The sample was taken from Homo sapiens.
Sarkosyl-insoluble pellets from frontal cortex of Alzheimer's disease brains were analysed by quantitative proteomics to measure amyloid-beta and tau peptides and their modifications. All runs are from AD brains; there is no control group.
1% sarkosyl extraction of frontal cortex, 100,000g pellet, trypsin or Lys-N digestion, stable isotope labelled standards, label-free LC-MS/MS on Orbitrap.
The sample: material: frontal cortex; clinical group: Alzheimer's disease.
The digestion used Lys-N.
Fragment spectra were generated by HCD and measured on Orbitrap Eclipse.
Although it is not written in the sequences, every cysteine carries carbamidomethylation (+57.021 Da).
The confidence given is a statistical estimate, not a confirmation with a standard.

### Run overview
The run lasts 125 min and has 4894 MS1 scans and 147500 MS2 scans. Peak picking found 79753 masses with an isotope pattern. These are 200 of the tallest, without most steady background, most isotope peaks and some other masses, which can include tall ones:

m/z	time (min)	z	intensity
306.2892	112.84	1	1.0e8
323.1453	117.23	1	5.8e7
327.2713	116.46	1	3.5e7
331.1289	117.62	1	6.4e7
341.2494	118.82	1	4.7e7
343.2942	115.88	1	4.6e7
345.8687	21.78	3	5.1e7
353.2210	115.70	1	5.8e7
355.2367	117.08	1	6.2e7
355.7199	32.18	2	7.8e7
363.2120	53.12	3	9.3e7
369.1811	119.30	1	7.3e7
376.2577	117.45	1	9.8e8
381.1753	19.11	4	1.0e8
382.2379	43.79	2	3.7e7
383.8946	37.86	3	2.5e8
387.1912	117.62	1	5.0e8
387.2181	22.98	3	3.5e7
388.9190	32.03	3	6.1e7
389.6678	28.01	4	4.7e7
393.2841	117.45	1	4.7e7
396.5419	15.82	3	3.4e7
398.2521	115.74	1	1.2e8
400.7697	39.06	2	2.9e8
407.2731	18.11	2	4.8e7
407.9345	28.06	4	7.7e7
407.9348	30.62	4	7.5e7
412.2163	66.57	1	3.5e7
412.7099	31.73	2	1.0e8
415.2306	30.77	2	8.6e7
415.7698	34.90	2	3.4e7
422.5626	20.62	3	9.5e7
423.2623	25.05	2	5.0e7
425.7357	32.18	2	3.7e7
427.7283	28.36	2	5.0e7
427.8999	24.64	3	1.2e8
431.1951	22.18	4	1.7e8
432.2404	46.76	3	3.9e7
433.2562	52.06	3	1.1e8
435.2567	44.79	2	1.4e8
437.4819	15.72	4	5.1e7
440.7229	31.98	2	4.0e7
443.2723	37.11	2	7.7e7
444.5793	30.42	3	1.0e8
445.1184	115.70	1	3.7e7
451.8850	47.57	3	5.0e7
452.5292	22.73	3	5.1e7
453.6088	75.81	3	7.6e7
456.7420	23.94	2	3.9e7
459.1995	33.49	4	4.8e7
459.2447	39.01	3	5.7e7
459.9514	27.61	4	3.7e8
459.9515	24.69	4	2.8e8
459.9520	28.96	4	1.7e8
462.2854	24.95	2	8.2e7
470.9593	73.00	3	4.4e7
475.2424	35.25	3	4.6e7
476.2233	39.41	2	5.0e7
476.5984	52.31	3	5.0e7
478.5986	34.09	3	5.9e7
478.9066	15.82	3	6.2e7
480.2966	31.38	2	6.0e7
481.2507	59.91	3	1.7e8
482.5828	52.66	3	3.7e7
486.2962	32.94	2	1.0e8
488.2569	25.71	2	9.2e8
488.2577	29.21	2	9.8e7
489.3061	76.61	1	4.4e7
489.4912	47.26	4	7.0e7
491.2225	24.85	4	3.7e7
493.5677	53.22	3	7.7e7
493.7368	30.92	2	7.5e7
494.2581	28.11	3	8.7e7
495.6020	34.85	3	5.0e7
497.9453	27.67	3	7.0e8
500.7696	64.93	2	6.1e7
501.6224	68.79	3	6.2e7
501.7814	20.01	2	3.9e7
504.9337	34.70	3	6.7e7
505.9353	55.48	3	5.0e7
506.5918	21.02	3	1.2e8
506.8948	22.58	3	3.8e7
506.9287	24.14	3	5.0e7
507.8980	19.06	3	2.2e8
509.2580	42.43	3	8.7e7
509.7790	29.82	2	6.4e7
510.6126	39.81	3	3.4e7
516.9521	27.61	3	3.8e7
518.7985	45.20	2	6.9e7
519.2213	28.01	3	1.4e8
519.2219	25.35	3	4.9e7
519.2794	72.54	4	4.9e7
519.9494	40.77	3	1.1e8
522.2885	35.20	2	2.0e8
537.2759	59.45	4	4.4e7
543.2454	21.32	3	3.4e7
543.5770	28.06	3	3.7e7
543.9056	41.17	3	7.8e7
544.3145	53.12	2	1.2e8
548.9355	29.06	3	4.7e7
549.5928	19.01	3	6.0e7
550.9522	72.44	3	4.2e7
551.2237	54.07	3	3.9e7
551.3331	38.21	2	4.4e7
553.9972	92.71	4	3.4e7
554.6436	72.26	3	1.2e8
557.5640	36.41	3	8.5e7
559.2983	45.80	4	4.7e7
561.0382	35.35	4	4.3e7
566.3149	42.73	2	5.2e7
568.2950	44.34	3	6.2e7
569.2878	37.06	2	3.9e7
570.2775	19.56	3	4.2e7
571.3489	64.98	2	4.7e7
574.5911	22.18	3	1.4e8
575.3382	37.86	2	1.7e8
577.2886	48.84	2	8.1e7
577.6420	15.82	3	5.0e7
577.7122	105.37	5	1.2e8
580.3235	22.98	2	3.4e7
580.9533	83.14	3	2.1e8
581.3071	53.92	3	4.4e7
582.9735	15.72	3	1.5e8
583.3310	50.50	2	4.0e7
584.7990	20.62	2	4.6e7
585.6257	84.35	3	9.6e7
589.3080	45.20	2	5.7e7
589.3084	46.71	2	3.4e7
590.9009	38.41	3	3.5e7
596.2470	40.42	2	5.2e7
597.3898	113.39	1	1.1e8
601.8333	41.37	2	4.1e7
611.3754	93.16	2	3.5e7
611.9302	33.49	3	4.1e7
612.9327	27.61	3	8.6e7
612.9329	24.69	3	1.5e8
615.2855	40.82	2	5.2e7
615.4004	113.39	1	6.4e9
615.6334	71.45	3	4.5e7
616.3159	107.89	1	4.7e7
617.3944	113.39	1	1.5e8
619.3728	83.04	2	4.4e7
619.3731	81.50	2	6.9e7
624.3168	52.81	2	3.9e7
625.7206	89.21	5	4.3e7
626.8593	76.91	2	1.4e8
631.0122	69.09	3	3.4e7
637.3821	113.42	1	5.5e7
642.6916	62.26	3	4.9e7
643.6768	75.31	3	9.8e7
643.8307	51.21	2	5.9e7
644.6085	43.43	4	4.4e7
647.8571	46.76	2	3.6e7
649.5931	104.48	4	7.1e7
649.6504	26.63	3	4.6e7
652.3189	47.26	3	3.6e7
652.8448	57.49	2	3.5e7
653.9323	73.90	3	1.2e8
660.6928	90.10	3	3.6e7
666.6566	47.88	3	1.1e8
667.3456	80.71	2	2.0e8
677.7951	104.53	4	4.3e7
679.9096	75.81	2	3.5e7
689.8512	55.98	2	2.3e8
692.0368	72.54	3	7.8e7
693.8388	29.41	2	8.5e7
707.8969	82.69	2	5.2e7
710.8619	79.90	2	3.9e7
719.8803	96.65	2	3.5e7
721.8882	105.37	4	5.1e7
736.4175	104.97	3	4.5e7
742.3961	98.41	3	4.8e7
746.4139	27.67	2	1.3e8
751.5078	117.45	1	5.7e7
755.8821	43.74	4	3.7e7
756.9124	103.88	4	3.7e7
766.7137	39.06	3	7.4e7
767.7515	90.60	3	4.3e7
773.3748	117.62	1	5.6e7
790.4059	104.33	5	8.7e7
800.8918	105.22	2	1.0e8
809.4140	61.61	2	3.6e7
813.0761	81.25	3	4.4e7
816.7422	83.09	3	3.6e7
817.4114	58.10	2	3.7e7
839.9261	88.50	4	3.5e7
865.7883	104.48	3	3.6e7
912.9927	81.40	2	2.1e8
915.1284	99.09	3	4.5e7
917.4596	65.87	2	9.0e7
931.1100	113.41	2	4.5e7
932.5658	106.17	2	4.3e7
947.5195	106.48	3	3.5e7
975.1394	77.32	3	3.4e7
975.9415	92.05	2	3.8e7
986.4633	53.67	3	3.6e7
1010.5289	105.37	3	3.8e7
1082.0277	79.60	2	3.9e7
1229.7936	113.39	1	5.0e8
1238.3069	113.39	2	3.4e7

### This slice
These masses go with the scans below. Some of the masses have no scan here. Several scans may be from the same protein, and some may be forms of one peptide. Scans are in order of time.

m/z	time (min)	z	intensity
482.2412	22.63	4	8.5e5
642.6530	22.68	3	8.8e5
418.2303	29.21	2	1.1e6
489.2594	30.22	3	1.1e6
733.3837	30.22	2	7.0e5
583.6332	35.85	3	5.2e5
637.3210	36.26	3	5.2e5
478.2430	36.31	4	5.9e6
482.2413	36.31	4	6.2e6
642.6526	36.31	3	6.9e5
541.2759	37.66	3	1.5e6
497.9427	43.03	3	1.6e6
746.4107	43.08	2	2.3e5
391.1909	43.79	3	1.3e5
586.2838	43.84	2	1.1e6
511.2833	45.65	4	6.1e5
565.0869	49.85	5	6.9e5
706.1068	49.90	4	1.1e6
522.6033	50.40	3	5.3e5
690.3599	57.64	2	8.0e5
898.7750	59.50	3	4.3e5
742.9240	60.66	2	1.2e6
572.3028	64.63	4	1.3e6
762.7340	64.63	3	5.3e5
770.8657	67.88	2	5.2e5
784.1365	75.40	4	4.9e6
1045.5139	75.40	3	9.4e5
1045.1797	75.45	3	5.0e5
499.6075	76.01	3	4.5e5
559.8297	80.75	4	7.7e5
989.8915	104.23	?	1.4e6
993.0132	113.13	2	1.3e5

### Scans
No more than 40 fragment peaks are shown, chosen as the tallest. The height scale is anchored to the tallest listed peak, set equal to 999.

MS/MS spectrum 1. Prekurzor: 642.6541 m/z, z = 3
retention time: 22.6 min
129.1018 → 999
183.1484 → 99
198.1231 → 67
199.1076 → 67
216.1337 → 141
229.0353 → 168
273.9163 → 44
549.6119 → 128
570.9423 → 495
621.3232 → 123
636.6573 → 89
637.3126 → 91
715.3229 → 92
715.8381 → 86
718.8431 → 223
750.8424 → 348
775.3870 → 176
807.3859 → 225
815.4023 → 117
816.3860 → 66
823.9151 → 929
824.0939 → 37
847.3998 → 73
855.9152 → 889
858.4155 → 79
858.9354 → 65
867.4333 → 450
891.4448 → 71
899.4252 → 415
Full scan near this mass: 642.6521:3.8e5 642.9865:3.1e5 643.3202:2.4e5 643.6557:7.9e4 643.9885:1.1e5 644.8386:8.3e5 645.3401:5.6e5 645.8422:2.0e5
Assignments: 715.3229 (y11++), 750.8424 (y12++ +A), 807.3859 (y13++ +L), 855.9152 (y14++ +P), 570.9423 (y14+++), 899.4252 (y15++ +S), 216.1337 (b2 +KS), 718.8431 (y12-CH4SO++), 775.3870 (y13-CH4SO++), 823.9151 (y14-CH4SO++), 847.3998 (y14-NH3++), 867.4333 (y15-CH4SO++), 198.1231 (b2-H2O), 199.1076 (b2-NH3), 621.3232 (prec-CH4SO+++)
Sequence: KSPLAQM(+15.99)EEERREHVA 90%

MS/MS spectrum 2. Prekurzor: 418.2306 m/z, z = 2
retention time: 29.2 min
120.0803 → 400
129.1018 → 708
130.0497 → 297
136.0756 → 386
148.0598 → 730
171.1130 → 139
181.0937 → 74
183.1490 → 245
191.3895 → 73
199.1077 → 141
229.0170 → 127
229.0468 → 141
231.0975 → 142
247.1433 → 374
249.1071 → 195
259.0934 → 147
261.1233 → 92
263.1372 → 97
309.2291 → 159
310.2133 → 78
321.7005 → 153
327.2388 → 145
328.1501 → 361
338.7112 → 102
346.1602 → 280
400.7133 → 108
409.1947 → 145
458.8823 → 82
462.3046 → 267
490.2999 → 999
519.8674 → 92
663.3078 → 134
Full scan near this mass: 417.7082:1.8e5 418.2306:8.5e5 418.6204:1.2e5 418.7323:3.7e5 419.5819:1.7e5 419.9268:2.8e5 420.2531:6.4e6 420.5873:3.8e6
Assignments: 148.0598 (y1 +E), 249.1071 (y2 +T), 346.1602 (y3 +P), 327.2388 (b3 +KVV), 490.2999 (b4 +Y), 130.0497 (y1-H2O), 231.0975 (y2-H2O), 328.1501 (y3-H2O), 309.2291 (b3-H2O), 310.2133 (b3-NH3), 462.3046 (a4), 171.1130 (int. PT-CO), 199.1077 (int. PT), 261.1233 (int. YP), 263.1372 (int. VY), 136.0756 (Y immonium)
Sequence: KVVYPTE 98%

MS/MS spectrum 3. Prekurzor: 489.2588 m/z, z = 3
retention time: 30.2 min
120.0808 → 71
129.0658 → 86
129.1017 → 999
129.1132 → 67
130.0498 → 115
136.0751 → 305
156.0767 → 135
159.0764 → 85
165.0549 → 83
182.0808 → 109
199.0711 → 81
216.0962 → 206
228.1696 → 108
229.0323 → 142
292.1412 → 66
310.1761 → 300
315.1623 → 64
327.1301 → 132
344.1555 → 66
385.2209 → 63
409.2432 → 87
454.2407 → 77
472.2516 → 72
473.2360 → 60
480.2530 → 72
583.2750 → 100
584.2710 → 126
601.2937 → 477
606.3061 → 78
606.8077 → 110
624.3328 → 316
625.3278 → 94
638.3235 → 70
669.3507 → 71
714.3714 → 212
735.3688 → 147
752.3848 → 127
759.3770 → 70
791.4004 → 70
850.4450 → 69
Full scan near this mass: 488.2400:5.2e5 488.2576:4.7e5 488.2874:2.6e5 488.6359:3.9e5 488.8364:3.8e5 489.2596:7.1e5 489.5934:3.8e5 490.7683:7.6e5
Assignments: 182.0808 (y1 +Y), 310.1761 (y2 +K), 409.2432 (y3 +V), 624.3328 (y5 +SQ), 752.3848 (y6 +Q), 385.2209 (b3 +KQQ), 472.2516 (b4 +S), 601.2937 (b5 +E), 714.3714 (b6 +L), 735.3688 (y6-NH3), 120.0808 (b2-H2O++), 454.2407 (b4-H2O), 583.2750 (b5-H2O), 584.2710 (b5-NH3), 292.1412 (b5-H2O++), 216.0962 (int. QS), 228.1696 (int. VK), 344.1555 (int. QQS), 136.0751 (Y immonium)
Sequence: KQQSELQSQVKY 99%

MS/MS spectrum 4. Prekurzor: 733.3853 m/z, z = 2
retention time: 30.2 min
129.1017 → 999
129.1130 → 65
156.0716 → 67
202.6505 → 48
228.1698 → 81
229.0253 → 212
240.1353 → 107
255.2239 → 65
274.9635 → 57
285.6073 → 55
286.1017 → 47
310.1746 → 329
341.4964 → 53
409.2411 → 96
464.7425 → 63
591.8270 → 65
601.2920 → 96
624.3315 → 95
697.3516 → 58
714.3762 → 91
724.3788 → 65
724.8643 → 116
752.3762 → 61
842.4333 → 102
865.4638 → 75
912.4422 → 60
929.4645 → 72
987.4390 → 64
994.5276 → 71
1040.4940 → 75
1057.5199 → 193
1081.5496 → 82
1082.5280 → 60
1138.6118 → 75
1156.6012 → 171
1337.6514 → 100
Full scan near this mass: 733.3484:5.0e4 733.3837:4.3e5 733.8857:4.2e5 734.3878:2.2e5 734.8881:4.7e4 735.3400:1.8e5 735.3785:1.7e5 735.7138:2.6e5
Same neutral mass as scan 3, in a different charge state and at about the same time. The peaks in common include that scan's b5, b6, y2, y3 and y5.
Assignments: 310.1746 (y2 +KY), 409.2411 (y3 +V), 624.3315 (y5 +SQ), 865.4638 (y7 +LQ), 994.5276 (y8 +E), 1081.5496 (y9 +S), 1337.6514 (y11 +QQ), 601.2920 (b5), 714.3762 (b6 +L), 842.4333 (b7 +Q), 929.4645 (b8 +S), 1057.5199 (b9 +Q), 1156.6012 (b10 +V), 240.1353 (b2-NH3), 697.3516 (b6-NH3), 912.4422 (b8-NH3), 1040.4940 (b9-NH3), 724.3788 (prec-H2O++), 724.8643 (prec-NH3++), 228.1698 (int. VK)
Sequence: KQQSELQSQVKY 99%

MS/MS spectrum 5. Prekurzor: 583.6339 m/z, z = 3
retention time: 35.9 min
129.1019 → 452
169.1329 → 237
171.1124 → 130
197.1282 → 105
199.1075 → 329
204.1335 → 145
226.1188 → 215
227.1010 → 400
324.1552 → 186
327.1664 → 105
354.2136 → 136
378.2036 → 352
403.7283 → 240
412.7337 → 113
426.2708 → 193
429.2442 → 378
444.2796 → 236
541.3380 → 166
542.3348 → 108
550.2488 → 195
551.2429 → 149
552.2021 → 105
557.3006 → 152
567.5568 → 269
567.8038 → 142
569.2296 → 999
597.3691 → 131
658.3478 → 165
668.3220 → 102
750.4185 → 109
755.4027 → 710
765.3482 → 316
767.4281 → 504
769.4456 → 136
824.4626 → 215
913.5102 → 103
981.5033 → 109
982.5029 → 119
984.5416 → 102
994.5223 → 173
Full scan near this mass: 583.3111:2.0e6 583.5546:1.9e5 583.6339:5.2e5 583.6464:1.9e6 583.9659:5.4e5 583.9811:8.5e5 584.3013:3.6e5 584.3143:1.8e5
Assignments: 569.2296 (y5), 765.3482 (y7 +PV), 597.3691 (b6), 913.5102 (b10), 984.5416 (b11 +A), 552.2021 (y5-NH3), 824.4626 (b9-H2O), 412.7337 (b9-H2O++), 327.1664 (int. SAAP)
Sequence: KVQAAVGTSAAPVPSDNH 60%; alternatively another sequence or form 40%
Probably mixed in: KTITPPEPEPTGAPQKG, charge 3, m/z 583.31; its peaks: 204.1335 (y2), 429.2442 (y4), 444.2796 (b4), 557.3006 (y6), 658.3478 (y7), 755.4027 (y8), 767.4281 (b7)

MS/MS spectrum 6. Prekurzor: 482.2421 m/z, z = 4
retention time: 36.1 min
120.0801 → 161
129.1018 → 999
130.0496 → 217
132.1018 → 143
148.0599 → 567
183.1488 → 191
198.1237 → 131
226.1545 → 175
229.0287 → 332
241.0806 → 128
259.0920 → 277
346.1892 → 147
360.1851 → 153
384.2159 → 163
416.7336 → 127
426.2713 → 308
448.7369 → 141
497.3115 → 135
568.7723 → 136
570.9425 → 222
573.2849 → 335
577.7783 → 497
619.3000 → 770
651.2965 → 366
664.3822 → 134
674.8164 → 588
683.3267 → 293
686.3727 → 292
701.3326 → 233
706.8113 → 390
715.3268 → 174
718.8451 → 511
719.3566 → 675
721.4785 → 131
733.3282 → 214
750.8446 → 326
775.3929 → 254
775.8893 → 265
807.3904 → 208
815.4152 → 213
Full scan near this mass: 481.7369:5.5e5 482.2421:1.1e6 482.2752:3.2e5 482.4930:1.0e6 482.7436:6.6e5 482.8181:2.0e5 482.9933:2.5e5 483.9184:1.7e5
Same neutral mass as scan 1, in a different charge state, but 14 min later. Shared peaks include scan 1's y11++, y12++, y13++ and y14+++.
Assignments: 384.2159 (y6++), 448.7369 (y7++ +E), 577.7783 (y9++ +EE), 651.2965 (y10++ +M(+15.99)), 715.3268 (y11++ +Q), 750.8446 (y12++ +A), 807.3904 (y13++ +L), 570.9425 (y14+++ +P), 426.2713 (b4), 497.3115 (b5 +A), 568.7723 (y9-H2O++), 619.3000 (y10-CH4SO++), 683.3267 (y11-CH4SO++), 706.8113 (y11-NH3++), 718.8451 (y12-CH4SO++), 198.1237 (b2-H2O)
Sequence: KSPLAQM(+15.99)EEERREHVA 99%

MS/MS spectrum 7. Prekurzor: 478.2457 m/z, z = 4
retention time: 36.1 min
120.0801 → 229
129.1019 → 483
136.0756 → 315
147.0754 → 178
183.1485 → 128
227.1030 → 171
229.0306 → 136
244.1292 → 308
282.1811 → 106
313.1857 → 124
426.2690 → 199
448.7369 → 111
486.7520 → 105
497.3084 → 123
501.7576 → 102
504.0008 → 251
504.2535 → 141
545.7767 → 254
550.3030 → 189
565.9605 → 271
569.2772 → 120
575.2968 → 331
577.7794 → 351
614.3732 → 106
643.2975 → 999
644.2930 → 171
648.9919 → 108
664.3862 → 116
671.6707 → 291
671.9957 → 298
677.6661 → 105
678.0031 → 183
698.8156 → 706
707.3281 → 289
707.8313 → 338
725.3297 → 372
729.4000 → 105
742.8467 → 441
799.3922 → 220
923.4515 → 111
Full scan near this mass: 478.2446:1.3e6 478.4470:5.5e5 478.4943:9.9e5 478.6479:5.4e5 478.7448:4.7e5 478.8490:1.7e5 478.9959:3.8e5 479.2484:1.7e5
Relative to scan 6, this peptide measures about 15.99 Da lighter. Recurring here: scan 6's b4, b5, y7++ and y9++. Moved by the same mass, divided by the ion's charge: that scan's y10++ to 643.2975, y11++ to 707.3281, y12++ to 742.8467, y13++ to 799.3922.
Assignments: 448.7369 (y7++), 577.7794 (y9++ +EE), 643.2975 (y10++ +M), 707.3281 (y11++ +Q), 742.8467 (y12++ +A), 799.3922 (y13++ +L), 313.1857 (b3 +KSP), 426.2690 (b4 +L), 497.3084 (b5 +A), 504.2535 (y8-H2O++), 698.8156 (y11-NH3++), 282.1811 (int. PLA), 707.8313 (y11++ isotope)
Sequence: KSPLAQMEEERREHVA 90%

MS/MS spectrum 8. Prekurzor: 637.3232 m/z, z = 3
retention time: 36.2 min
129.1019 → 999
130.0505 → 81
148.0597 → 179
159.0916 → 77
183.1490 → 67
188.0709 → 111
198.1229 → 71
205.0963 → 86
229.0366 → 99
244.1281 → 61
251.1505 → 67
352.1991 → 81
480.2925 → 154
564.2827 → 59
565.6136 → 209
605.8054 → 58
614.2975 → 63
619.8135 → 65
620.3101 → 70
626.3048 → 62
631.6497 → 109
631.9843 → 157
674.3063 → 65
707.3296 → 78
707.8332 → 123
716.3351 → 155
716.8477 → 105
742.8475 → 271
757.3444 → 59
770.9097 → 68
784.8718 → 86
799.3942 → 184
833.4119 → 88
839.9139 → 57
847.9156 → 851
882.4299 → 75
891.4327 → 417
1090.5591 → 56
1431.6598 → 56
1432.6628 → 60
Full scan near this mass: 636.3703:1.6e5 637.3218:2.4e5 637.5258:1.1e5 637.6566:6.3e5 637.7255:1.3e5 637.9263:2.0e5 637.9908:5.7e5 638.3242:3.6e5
The same neutral mass as scan 7, at another charge and at about the same time. Shared peaks include scan 7's y11++, y12++ and y13++.
Assignments: 707.3296 (y11++), 742.8475 (y12++ +A), 799.3942 (y13++ +L), 847.9156 (y14++ +P), 565.6136 (y14+++), 891.4327 (y15++ +S), 882.4299 (y15-H2O++), 198.1229 (b2-H2O), 631.6497 (prec-NH3+++), 631.9843 (prec-NH3+++ isotope), 707.8332 (y11++ isotope)
Sequence: KSPLAQMEEERREHVA 90%

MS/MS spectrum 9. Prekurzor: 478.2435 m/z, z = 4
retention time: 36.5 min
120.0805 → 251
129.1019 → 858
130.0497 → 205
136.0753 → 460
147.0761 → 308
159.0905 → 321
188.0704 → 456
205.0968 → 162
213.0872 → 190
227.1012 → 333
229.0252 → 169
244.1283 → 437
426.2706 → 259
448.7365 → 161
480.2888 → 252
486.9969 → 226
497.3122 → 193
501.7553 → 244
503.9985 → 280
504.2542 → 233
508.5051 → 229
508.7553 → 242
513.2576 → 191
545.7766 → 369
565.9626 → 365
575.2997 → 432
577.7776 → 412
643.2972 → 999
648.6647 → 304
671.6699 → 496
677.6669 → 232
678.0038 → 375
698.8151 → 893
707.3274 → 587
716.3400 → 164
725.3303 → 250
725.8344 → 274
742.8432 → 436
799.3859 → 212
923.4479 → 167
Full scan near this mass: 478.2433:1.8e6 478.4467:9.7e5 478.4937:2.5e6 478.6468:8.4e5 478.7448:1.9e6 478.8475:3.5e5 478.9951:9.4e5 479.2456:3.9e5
Same neutral mass as scan 8, at another charge and at about the same time. The peaks in common include scan 8's y11++, y12++ and y13++.
Assignments: 448.7365 (y7++), 513.2576 (y8++ +E), 577.7776 (y9++ +E), 643.2972 (y10++ +M), 707.3274 (y11++ +Q), 742.8432 (y12++ +A), 799.3859 (y13++ +L), 426.2706 (b4), 497.3122 (b5 +A), 504.2542 (y8-H2O++), 698.8151 (y11-NH3++)
Sequence: KSPLAQMEEERREHVA 90%

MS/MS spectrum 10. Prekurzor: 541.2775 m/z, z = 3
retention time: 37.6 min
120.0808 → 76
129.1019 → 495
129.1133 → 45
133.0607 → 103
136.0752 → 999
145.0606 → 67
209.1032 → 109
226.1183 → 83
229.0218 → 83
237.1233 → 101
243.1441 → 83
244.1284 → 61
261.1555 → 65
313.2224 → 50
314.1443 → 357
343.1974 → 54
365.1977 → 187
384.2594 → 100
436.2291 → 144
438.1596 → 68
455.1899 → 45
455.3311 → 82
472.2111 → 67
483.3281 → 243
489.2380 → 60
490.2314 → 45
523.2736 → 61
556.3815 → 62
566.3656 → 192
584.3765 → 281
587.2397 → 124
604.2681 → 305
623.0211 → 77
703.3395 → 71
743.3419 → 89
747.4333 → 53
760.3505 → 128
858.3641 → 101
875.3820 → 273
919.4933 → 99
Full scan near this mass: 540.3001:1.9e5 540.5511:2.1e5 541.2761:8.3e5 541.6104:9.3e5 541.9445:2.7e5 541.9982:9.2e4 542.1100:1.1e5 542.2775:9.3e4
Assignments: 133.0607 (y1 +N), 261.1555 (y2 +K), 489.2380 (y4 +NN), 604.2681 (y5 +D), 703.3395 (y6 +V), 760.3505 (y7 +G), 875.3820 (y8 +N(+0.98)), 313.2224 (b3 +KLA), 384.2594 (b4 +A), 483.3281 (b5 +V), 584.3765 (b6 +T), 747.4333 (b7 +Y), 919.4933 (b9 +N(+0.98)G), 243.1441 (y2-H2O), 244.1284 (y2-NH3), 472.2111 (y4-NH3), 587.2397 (y5-NH3), 858.3641 (y8-NH3), 566.3656 (b6-H2O), 455.3311 (a5), 556.3815 (a6), 343.1974 (int. AAVT), 136.0752 (Y immonium)
Sequence: KLAAVTYN(+0.98)GVDNNKN 99%

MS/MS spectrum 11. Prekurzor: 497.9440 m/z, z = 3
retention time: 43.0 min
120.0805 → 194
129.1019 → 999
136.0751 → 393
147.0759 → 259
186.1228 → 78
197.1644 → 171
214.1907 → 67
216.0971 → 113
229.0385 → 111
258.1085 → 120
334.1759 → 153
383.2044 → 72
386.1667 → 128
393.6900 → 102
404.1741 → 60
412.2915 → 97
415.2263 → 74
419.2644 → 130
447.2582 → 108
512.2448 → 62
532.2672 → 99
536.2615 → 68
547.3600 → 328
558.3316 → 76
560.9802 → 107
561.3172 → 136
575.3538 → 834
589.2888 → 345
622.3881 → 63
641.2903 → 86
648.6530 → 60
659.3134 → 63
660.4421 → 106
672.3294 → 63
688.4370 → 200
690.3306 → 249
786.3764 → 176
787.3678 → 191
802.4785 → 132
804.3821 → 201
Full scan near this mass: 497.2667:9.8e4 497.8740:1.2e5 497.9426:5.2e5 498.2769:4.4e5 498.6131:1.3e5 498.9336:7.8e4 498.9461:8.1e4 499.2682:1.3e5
Assignments: 147.0759 (y2 +GA), 404.1741 (y4 +QE), 532.2672 (y5 +K), 589.2888 (y6 +G), 690.3306 (y7 +T), 804.3821 (y8 +N), 412.2915 (b4), 575.3538 (b5 +Y), 688.4370 (b6 +I), 802.4785 (b7 +N), 258.1085 (y3-H2O), 386.1667 (y4-H2O), 672.3294 (y7-H2O), 786.3764 (y8-H2O), 787.3678 (y8-NH3), 393.6900 (y8-H2O++), 558.3316 (b5-NH3), 214.1907 (a2), 547.3600 (a5), 660.4421 (a6), 186.1228 (int. GK), 216.0971 (int. NT), 334.1759 (int. LGY), 415.2263 (int. TGKQ), 447.2582 (int. ILGY), 136.0751 (Y immonium)
Sequence: KILGYINTGKQEGA 99%

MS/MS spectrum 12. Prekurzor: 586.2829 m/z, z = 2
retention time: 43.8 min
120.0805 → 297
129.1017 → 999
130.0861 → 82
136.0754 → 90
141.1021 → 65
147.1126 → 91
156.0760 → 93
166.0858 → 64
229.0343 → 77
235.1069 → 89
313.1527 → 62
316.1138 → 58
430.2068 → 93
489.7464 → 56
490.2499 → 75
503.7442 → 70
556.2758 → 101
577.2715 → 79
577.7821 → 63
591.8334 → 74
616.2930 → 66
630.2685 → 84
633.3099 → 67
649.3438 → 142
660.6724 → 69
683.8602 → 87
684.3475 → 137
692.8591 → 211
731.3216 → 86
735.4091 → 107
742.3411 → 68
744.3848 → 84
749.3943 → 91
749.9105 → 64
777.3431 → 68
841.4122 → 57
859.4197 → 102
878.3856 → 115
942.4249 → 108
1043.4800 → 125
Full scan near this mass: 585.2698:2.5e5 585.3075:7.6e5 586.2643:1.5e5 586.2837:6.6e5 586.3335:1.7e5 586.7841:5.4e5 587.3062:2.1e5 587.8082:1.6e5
Assignments: 166.0858 (y1 +F), 313.1527 (y2 +F), 556.2758 (y4 +KD), 742.3411 (y6 +DA), 942.4249 (y8 +AE), 1043.4800 (y9 +T), 616.2930 (b6), 744.3848 (b7 +K), 859.4197 (b8 +D), 430.2068 (b8++), 503.7442 (b9++ +F), 841.4122 (b8-H2O), 577.2715 (prec-H2O++), 577.7821 (prec-NH3++), 316.1138 (int. AED), 120.0805 (F immonium)
Sequence: KTAEDAKDFF 99%

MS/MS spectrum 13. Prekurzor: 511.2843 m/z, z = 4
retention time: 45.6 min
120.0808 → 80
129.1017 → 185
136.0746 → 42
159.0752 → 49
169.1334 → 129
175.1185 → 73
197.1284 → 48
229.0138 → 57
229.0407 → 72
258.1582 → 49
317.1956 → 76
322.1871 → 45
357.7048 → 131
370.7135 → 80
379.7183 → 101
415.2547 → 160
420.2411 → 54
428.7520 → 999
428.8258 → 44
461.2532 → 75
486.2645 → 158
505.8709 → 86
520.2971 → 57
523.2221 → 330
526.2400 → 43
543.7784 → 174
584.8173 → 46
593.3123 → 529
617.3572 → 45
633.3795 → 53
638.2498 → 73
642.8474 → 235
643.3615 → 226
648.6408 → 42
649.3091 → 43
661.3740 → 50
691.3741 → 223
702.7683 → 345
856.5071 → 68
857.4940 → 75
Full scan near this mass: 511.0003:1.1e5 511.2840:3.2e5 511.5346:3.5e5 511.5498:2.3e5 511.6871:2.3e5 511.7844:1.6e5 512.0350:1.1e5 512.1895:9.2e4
Assignments: 175.1185 (y1 +R), 428.7520 (y7++), 486.2645 (y8++ +D), 543.7784 (y9++ +D), 593.3123 (y10++ +V), 642.8474 (y11++ +V), 691.3741 (y12++ +P), 461.2532 (y12+++), 661.3740 (b6), 379.7183 (b7++ +P), 857.4940 (b8 +V), 643.3615 (b6-H2O), 322.1871 (b6-H2O++), 370.7135 (b7-H2O++), 633.3795 (a6), 169.1334 (int. PV-CO), 197.1284 (int. PV), 120.0808 (F immonium)
Sequence: KGR(+14.02)GFTPVVDDPVTERVR 35%; alternatively another sequence or form 65%

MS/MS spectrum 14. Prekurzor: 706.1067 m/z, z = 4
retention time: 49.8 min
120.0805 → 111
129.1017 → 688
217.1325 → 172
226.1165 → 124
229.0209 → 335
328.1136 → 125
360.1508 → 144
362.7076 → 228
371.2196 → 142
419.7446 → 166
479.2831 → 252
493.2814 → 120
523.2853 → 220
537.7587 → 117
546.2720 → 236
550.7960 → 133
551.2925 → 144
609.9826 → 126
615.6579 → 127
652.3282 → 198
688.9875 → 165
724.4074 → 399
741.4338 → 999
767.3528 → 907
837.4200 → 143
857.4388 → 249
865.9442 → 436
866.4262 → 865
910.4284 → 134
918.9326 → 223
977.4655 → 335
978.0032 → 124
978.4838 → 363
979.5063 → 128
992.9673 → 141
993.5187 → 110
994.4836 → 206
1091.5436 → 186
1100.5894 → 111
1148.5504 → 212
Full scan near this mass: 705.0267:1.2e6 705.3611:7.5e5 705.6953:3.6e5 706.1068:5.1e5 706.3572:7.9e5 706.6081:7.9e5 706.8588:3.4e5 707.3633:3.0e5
Assignments: 523.2853 (y4), 652.3282 (y5 +E), 767.3528 (y6 +D), 866.4262 (y7 +V), 994.4836 (y8 +Q), 1091.5436 (y9 +P), 546.2720 (y9++), 1148.5504 (y10 +G), 918.9326 (y16++), 741.4338 (b7), 371.2196 (b7++), 419.7446 (b8++ +P), 493.2814 (b9++ +F), 1100.5894 (b10 +D), 550.7960 (b10++), 837.4200 (b15++), 865.9442 (b16++ +G), 609.9826 (b17+++ +P), 978.4838 (b18++ +Q), 129.1017 (y1-H2O), 977.4655 (y8-NH3), 537.7587 (y9-NH3++), 910.4284 (y16-NH3++), 724.4074 (b7-NH3), 362.7076 (b7-NH3++), 857.4388 (b16-NH3++), 226.1165 (int. PQ), 120.0805 (F immonium), 551.2925 (b10++ isotope)
Sequence: KSRVVGNPFDSKTEQGPQVDETQFK 90%

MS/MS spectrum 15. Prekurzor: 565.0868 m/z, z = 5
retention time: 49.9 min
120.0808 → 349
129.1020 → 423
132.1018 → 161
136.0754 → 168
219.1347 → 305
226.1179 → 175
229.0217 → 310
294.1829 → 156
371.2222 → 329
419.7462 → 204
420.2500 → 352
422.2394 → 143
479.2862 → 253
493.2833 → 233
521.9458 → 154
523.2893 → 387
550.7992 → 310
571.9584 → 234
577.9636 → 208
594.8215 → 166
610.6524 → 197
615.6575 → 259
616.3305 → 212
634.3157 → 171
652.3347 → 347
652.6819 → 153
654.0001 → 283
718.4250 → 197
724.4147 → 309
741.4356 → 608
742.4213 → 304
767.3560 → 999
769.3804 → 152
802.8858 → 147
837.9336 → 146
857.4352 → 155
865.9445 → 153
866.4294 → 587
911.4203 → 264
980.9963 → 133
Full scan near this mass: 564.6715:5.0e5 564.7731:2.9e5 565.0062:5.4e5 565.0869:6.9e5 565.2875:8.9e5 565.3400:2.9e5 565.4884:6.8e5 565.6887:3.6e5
Same neutral mass as scan 14, in a different charge state and at about the same time. Shared peaks include that scan's b8++, b9++, b10++, b16++, y4, y5, y6 and y7.
Assignments: 294.1829 (y2 +FK), 422.2394 (y3 +Q), 523.2893 (y4 +T), 652.3347 (y5 +E), 767.3560 (y6 +D), 866.4294 (y7 +V), 741.4356 (b7), 371.2222 (b7++), 419.7462 (b8++ +P), 493.2833 (b9++ +F), 550.7992 (b10++ +D), 865.9445 (b16++), 652.6819 (b18+++ +PQ), 129.1020 (y1-H2O), 634.3157 (y5-H2O), 724.4147 (b7-NH3), 857.4352 (b16-NH3++), 226.1179 (int. PQ), 120.0808 (F immonium)
Sequence: KSRVVGNPFDSKTEQGPQVDETQFK 90%

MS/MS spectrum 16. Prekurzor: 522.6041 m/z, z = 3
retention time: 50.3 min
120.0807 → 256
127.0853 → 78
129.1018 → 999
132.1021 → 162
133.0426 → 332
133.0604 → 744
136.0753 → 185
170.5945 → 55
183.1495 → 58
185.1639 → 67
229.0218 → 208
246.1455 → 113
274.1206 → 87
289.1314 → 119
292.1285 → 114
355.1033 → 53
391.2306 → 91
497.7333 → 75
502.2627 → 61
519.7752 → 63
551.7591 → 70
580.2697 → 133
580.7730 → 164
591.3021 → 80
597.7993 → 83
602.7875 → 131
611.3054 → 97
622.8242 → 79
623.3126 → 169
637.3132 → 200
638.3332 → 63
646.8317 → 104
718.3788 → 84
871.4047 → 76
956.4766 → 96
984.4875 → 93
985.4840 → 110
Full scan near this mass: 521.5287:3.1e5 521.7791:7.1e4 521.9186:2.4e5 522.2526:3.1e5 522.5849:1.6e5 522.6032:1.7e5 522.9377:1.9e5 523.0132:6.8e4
Assignments: 133.0604 (y1 +N), 246.1455 (y2 +L), 391.2306 (b3 +KYV), 591.3021 (b5 +EA), 497.7333 (b8++ +KDC), 611.3054 (b10++ +LN), 502.2627 (b4-H2O), 602.7875 (b10-NH3++), 133.0426 (C(cam) immonium), 136.0753 (Y immonium)
Sequence: KYVEAKDCLNVLN 99%

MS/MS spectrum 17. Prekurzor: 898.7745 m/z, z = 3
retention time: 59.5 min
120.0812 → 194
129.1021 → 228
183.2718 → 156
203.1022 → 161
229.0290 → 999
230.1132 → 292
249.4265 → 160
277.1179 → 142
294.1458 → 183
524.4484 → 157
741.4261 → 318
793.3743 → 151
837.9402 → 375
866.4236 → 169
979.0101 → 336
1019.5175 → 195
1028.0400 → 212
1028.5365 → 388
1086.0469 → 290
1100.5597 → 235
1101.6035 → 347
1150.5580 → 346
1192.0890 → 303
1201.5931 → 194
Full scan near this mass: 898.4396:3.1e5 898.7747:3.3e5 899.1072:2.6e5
Assignments: 294.1458 (y2 +QF), 837.9402 (b15++), 866.4236 (b16++ +G), 979.0101 (b18++ +PQ), 1028.5365 (b19++ +V), 1086.0469 (b20++ +D), 1150.5580 (b21++ +E), 277.1179 (y2-NH3), 1019.5175 (b19-H2O++), 1192.0890 (b22-H2O++), 230.1132 (int. TQ), 120.0812 (F immonium)
Sequence: KSRVVGN(+0.98)PFDSKTEQGPQVDETQF 50%; alternatively KSRVVGNPFDSKTEQ(+0.98)GPQVDETQF 20%; alternatively KSRVVGNPFDSKTEQGPQVDETQF via the M+1 peak 15%; alternatively another sequence or form 15%

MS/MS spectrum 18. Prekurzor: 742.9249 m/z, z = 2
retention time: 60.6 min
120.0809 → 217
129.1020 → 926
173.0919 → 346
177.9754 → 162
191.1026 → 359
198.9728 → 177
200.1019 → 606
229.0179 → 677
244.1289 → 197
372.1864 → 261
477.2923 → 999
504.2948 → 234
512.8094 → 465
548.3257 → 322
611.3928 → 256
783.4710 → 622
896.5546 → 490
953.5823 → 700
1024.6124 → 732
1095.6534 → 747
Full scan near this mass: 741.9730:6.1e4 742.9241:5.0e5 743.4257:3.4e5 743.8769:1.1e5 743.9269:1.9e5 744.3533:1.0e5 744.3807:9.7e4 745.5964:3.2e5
Assignments: 191.1026 (y2 +TA), 611.3928 (b5), 783.4710 (b7 +TA), 896.5546 (b8 +L), 953.5823 (b9 +G), 477.2923 (b9++), 1024.6124 (b10 +A), 512.8094 (b10++), 1095.6534 (b11 +A), 548.3257 (b11++), 173.0919 (y2-H2O), 244.1289 (y3-H2O), 372.1864 (y4-H2O), 504.2948 (b10-NH3++), 200.1019 (int. AQ)
Sequence: KIQQLTALGAAQATA 99%

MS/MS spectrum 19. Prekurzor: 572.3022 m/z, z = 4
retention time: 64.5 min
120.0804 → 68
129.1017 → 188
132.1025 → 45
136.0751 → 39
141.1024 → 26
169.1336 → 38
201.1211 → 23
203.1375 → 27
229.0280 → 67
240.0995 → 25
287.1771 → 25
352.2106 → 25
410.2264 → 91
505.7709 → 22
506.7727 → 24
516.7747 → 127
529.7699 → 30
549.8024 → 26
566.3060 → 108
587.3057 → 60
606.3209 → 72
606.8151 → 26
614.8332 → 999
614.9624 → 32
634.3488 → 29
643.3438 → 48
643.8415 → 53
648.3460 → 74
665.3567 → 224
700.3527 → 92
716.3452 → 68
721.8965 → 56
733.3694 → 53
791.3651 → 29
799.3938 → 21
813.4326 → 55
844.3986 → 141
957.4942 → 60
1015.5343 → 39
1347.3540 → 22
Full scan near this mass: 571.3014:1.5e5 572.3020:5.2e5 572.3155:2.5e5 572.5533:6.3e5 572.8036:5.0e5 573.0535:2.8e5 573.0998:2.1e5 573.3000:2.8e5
Assignments: 352.2106 (y6++), 516.7747 (y9++ +AEE), 566.3060 (y10++ +V), 614.8332 (y11++ +P), 410.2264 (y11+++), 665.3567 (y12++ +T), 721.8965 (y13++ +L), 587.3057 (b5), 716.3452 (b6 +E), 844.3986 (b7 +Q), 957.4942 (b8 +L), 529.7699 (b9++ +T), 201.1211 (y2-H2O), 606.3209 (y11-NH3++)
Sequence: KSELEEQLTPVAEETRARLS 90%

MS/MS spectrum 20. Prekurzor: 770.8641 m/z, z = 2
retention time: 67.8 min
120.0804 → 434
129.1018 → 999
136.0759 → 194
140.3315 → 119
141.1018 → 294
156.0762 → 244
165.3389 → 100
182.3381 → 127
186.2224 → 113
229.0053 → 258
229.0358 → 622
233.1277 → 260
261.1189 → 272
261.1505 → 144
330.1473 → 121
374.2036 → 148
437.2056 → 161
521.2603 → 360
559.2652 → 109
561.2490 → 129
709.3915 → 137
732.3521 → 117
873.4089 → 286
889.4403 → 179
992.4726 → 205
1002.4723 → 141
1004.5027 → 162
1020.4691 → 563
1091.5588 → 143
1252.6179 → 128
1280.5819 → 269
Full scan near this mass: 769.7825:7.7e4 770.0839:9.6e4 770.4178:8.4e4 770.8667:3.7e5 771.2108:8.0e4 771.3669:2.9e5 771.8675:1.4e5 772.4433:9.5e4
Assignments: 521.2603 (y4), 873.4089 (b9), 437.2056 (b9++), 1020.4691 (b10 +F), 559.2652 (b11++ +P), 1280.5819 (b12 +Y), 1002.4723 (b10-H2O), 992.4726 (a10), 374.2036 (int. PYL), 120.0804 (F immonium), 136.0759 (Y immonium)
Sequence: KVGSGDTNNFPYLE 90%

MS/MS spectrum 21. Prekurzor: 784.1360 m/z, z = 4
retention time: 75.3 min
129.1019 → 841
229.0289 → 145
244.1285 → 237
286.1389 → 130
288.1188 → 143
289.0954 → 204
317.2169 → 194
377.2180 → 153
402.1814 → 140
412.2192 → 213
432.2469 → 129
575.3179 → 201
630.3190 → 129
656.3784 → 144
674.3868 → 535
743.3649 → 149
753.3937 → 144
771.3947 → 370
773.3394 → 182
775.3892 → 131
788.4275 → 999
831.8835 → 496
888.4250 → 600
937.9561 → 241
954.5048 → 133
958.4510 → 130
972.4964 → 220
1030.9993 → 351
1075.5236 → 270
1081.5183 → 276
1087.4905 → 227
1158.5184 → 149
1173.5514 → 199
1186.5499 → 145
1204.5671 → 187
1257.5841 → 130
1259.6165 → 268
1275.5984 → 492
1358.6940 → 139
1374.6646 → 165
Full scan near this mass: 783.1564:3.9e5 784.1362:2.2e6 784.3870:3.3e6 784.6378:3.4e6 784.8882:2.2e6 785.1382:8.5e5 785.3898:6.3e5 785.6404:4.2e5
Assignments: 317.2169 (y3 +KAV), 432.2469 (y4 +D), 775.3892 (y7 +EDV), 1075.5236 (y10 +GDK), 1204.5671 (y11 +E), 1275.5984 (y12 +A), 1374.6646 (y13 +V), 831.8835 (y15++ +CQ), 888.4250 (y16++ +I), 937.9561 (y17++ +V), 1030.9993 (y19++ +GE), 1081.5183 (y20++ +T), 1173.5514 (y22++ +PS), 377.2180 (b3 +KTF), 575.3179 (b5 +PT), 674.3868 (b6 +V), 788.4275 (b7 +N), 972.4964 (b9 +PS), 1259.6165 (b12 +TGE), 630.3190 (b12++), 1358.6940 (b13 +V), 1186.5499 (y11-H2O), 1257.5841 (y12-H2O), 743.3649 (y14-NH3++), 656.3784 (b6-H2O), 771.3947 (b7-NH3), 954.5048 (b9-H2O), 244.1285 (int. DK), 286.1389 (int. PST), 288.1188 (int. TGE), 289.0954 (int. CQ), 402.1814 (int. ICQ), 412.2192 (int. PTVN)
Sequence: KTFPTVNPSTGEVICQVAEGDKEDVDKAV 99%

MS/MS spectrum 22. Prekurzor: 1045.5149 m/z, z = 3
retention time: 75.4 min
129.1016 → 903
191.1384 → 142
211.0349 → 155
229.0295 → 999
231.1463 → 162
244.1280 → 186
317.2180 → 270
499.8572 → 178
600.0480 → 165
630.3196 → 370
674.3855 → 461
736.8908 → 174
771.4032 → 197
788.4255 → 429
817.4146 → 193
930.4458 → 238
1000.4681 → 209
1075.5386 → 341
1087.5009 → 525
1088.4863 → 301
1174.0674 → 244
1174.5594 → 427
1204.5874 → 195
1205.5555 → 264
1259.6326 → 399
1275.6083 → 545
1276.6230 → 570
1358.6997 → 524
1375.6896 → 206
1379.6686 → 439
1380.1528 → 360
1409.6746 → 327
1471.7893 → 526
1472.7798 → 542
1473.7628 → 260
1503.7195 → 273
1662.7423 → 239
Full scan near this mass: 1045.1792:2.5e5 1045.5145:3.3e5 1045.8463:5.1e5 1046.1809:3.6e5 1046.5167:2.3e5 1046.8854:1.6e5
Assignments: 317.2180 (y3 +KAV), 1075.5386 (y10), 1204.5874 (y11 +E), 1275.6083 (y12 +A), 1662.7423 (y15 +CQV), 674.3855 (b6), 788.4255 (b7 +N), 1259.6326 (b12), 630.3196 (b12++), 1358.6997 (b13 +V), 1471.7893 (b14 +I), 771.4032 (b7-NH3)
Sequence: KTFPTVNPSTGEVICQVAEGDKEDVDKAV via the M+1 peak 70%; alternatively KTFPTVNPSTGEVICQ(+0.98)VAEGDKEDVDKAV 15%
Deamidation and a 13C precursor both add about 1 Da.

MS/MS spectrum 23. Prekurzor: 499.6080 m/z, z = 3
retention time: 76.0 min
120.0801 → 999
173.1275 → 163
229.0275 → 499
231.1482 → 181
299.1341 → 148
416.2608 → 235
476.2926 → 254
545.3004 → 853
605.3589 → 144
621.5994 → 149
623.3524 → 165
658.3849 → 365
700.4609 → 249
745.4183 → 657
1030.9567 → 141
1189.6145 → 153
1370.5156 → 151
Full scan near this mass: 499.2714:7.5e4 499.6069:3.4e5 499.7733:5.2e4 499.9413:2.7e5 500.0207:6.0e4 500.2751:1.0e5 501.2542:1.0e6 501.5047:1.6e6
Assignments: 416.2608 (y3 +RQL), 545.3004 (y4 +E), 658.3849 (y5 +L), 745.4183 (y6 +S), 623.3524 (b5), 120.0801 (F immonium)
Sequence: KTVFFESLERQL 99%

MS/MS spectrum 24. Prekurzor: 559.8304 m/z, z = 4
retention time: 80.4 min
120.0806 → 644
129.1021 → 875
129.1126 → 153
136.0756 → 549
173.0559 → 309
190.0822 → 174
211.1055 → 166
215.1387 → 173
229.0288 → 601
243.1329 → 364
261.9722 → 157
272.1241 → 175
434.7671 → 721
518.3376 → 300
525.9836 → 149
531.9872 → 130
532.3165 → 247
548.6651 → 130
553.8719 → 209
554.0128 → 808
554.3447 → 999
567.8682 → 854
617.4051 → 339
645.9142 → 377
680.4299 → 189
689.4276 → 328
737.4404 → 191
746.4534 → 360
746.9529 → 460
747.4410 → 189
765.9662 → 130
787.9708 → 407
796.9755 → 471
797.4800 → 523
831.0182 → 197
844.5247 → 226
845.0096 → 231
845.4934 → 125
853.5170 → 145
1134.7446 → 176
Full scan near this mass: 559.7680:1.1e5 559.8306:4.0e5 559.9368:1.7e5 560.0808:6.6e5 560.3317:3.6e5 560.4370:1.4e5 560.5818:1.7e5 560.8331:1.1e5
Assignments: 190.0822 (y2 +NG), 518.3376 (b9++), 1134.7446 (b10 +V), 567.8682 (b10++), 617.4051 (b11++ +V), 645.9142 (b12++ +G), 689.4276 (b13++ +S), 746.4534 (b14++ +N), 796.9755 (b15++ +T), 853.5170 (b16++ +I), 173.0559 (y2-NH3), 272.1241 (y3-NH3), 680.4299 (b13-H2O++), 737.4404 (b14-H2O++), 787.9708 (b15-H2O++), 845.0096 (b16-NH3++), 129.1126 (R immonium), 746.9529 (b14++ isotope), 797.4800 (b15++ isotope)
Sequence: KIKDRLPLAVVGSNTIIEVNG 90%

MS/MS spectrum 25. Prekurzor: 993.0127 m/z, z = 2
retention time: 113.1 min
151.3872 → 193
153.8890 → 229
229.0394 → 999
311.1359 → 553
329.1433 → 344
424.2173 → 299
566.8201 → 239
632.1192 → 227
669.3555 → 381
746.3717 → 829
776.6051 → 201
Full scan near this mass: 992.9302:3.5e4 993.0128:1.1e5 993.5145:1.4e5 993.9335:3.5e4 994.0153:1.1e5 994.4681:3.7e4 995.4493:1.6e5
Assignments: 746.3717 (y6), 329.1433 (b3 +(+42.01)-AQS), 669.3555 (b6 +INI), 311.1359 (b3-H2O), 424.2173 (b4-H2O)
Sequence: (+42.01)-AQSINITELNLPQLEM(+15.99)L 60%; alternatively another sequence or form 40%

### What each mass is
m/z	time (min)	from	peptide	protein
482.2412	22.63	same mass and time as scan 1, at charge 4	KSPLAQM(+15.99)EEERREHVA	SEPTIN7
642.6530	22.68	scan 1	KSPLAQM(+15.99)EEERREHVA	SEPTIN7
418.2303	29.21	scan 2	KVVYPTE	NEBL
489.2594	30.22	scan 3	KQQSELQSQVKY	NEBL
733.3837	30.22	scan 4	KQQSELQSQVKY	NEBL
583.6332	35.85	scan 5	KVQAAVGTSAAPVPSDNH (uncertain)	APOE, if the peptide is right
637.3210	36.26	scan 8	KSPLAQMEEERREHVA	SEPTIN7
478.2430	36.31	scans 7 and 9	KSPLAQMEEERREHVA	SEPTIN7
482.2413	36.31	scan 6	KSPLAQM(+15.99)EEERREHVA	SEPTIN7
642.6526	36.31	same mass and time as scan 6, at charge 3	KSPLAQM(+15.99)EEERREHVA	SEPTIN7
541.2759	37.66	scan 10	KLAAVTYN(+0.98)GVDNNKN	SEPTIN7
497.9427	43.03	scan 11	KILGYINTGKQEGA	ALDH2
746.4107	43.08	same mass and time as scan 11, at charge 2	KILGYINTGKQEGA	ALDH2
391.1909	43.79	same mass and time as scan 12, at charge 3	KTAEDAKDFF	PFDN5
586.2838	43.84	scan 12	KTAEDAKDFF	PFDN5
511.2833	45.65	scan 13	KGR(+14.02)GFTPVVDDPVTERVR (only a guess)	NEBL (or a close relative), if the peptide is right
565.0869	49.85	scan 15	KSRVVGNPFDSKTEQGPQVDETQFK	ALDH2
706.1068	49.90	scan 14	KSRVVGNPFDSKTEQGPQVDETQFK	ALDH2
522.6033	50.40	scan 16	KYVEAKDCLNVLN	PFDN5
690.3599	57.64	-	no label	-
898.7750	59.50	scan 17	KSRVVGN(+0.98)PFDSKTEQGPQVDETQF (only a guess)	ALDH2, if the peptide is right
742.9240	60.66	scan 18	KIQQLTALGAAQATA	PFDN5
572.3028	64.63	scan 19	KSELEEQLTPVAEETRARLS	APOE
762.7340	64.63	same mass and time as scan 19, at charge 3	KSELEEQLTPVAEETRARLS	APOE
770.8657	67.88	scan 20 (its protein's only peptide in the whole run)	KVGSGDTNNFPYLE	NANS (rests on one peptide)
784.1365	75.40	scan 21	KTFPTVNPSTGEVICQVAEGDKEDVDKAV	ALDH2
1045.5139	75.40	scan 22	KTFPTVNPSTGEVICQVAEGDKEDVDKAV via the M+1 peak (uncertain)	ALDH2
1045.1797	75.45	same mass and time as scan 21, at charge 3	KTFPTVNPSTGEVICQVAEGDKEDVDKAV	ALDH2
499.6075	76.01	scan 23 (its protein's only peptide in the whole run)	KTVFFESLERQL	UBA6 (rests on one peptide)
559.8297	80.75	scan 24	KIKDRLPLAVVGSNTIIEVNG	SEPTIN7
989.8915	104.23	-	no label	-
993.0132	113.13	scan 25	(+42.01)-AQSINITELNLPQLEM(+15.99)L (uncertain)	PFDN5, if the peptide is right

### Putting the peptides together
- Scans 1, 6, 7, 8, 9, 10 and 24: 3 peptides of Septin-7 (SEPTIN7, Q16181). These scans cover residues 239-259, 313-327 and 333-348 of its 437 residues.
- Scans 2, 3 and 4: 2 peptides of Isoform 2 of Nebulette (NEBL, O76041-2). These scans cover residues 10-16 and 75-86 of its 270 residues. Scan 13 may belong here too.
- Scans 11, 14, 15, 21 and 22: 3 peptides of Aldehyde dehydrogenase, mitochondrial (ALDH2, P05091). These scans cover residues 52-80 and 344-382 of its 517 residues. Scan 17 may belong here too.
- Scans 12, 16 and 18: 3 peptides of Prefoldin subunit 5 (PFDN5, Q99471). These scans cover residues 42-54, 94-103 and 138-152 of its 154 residues. Scan 25 may belong here too.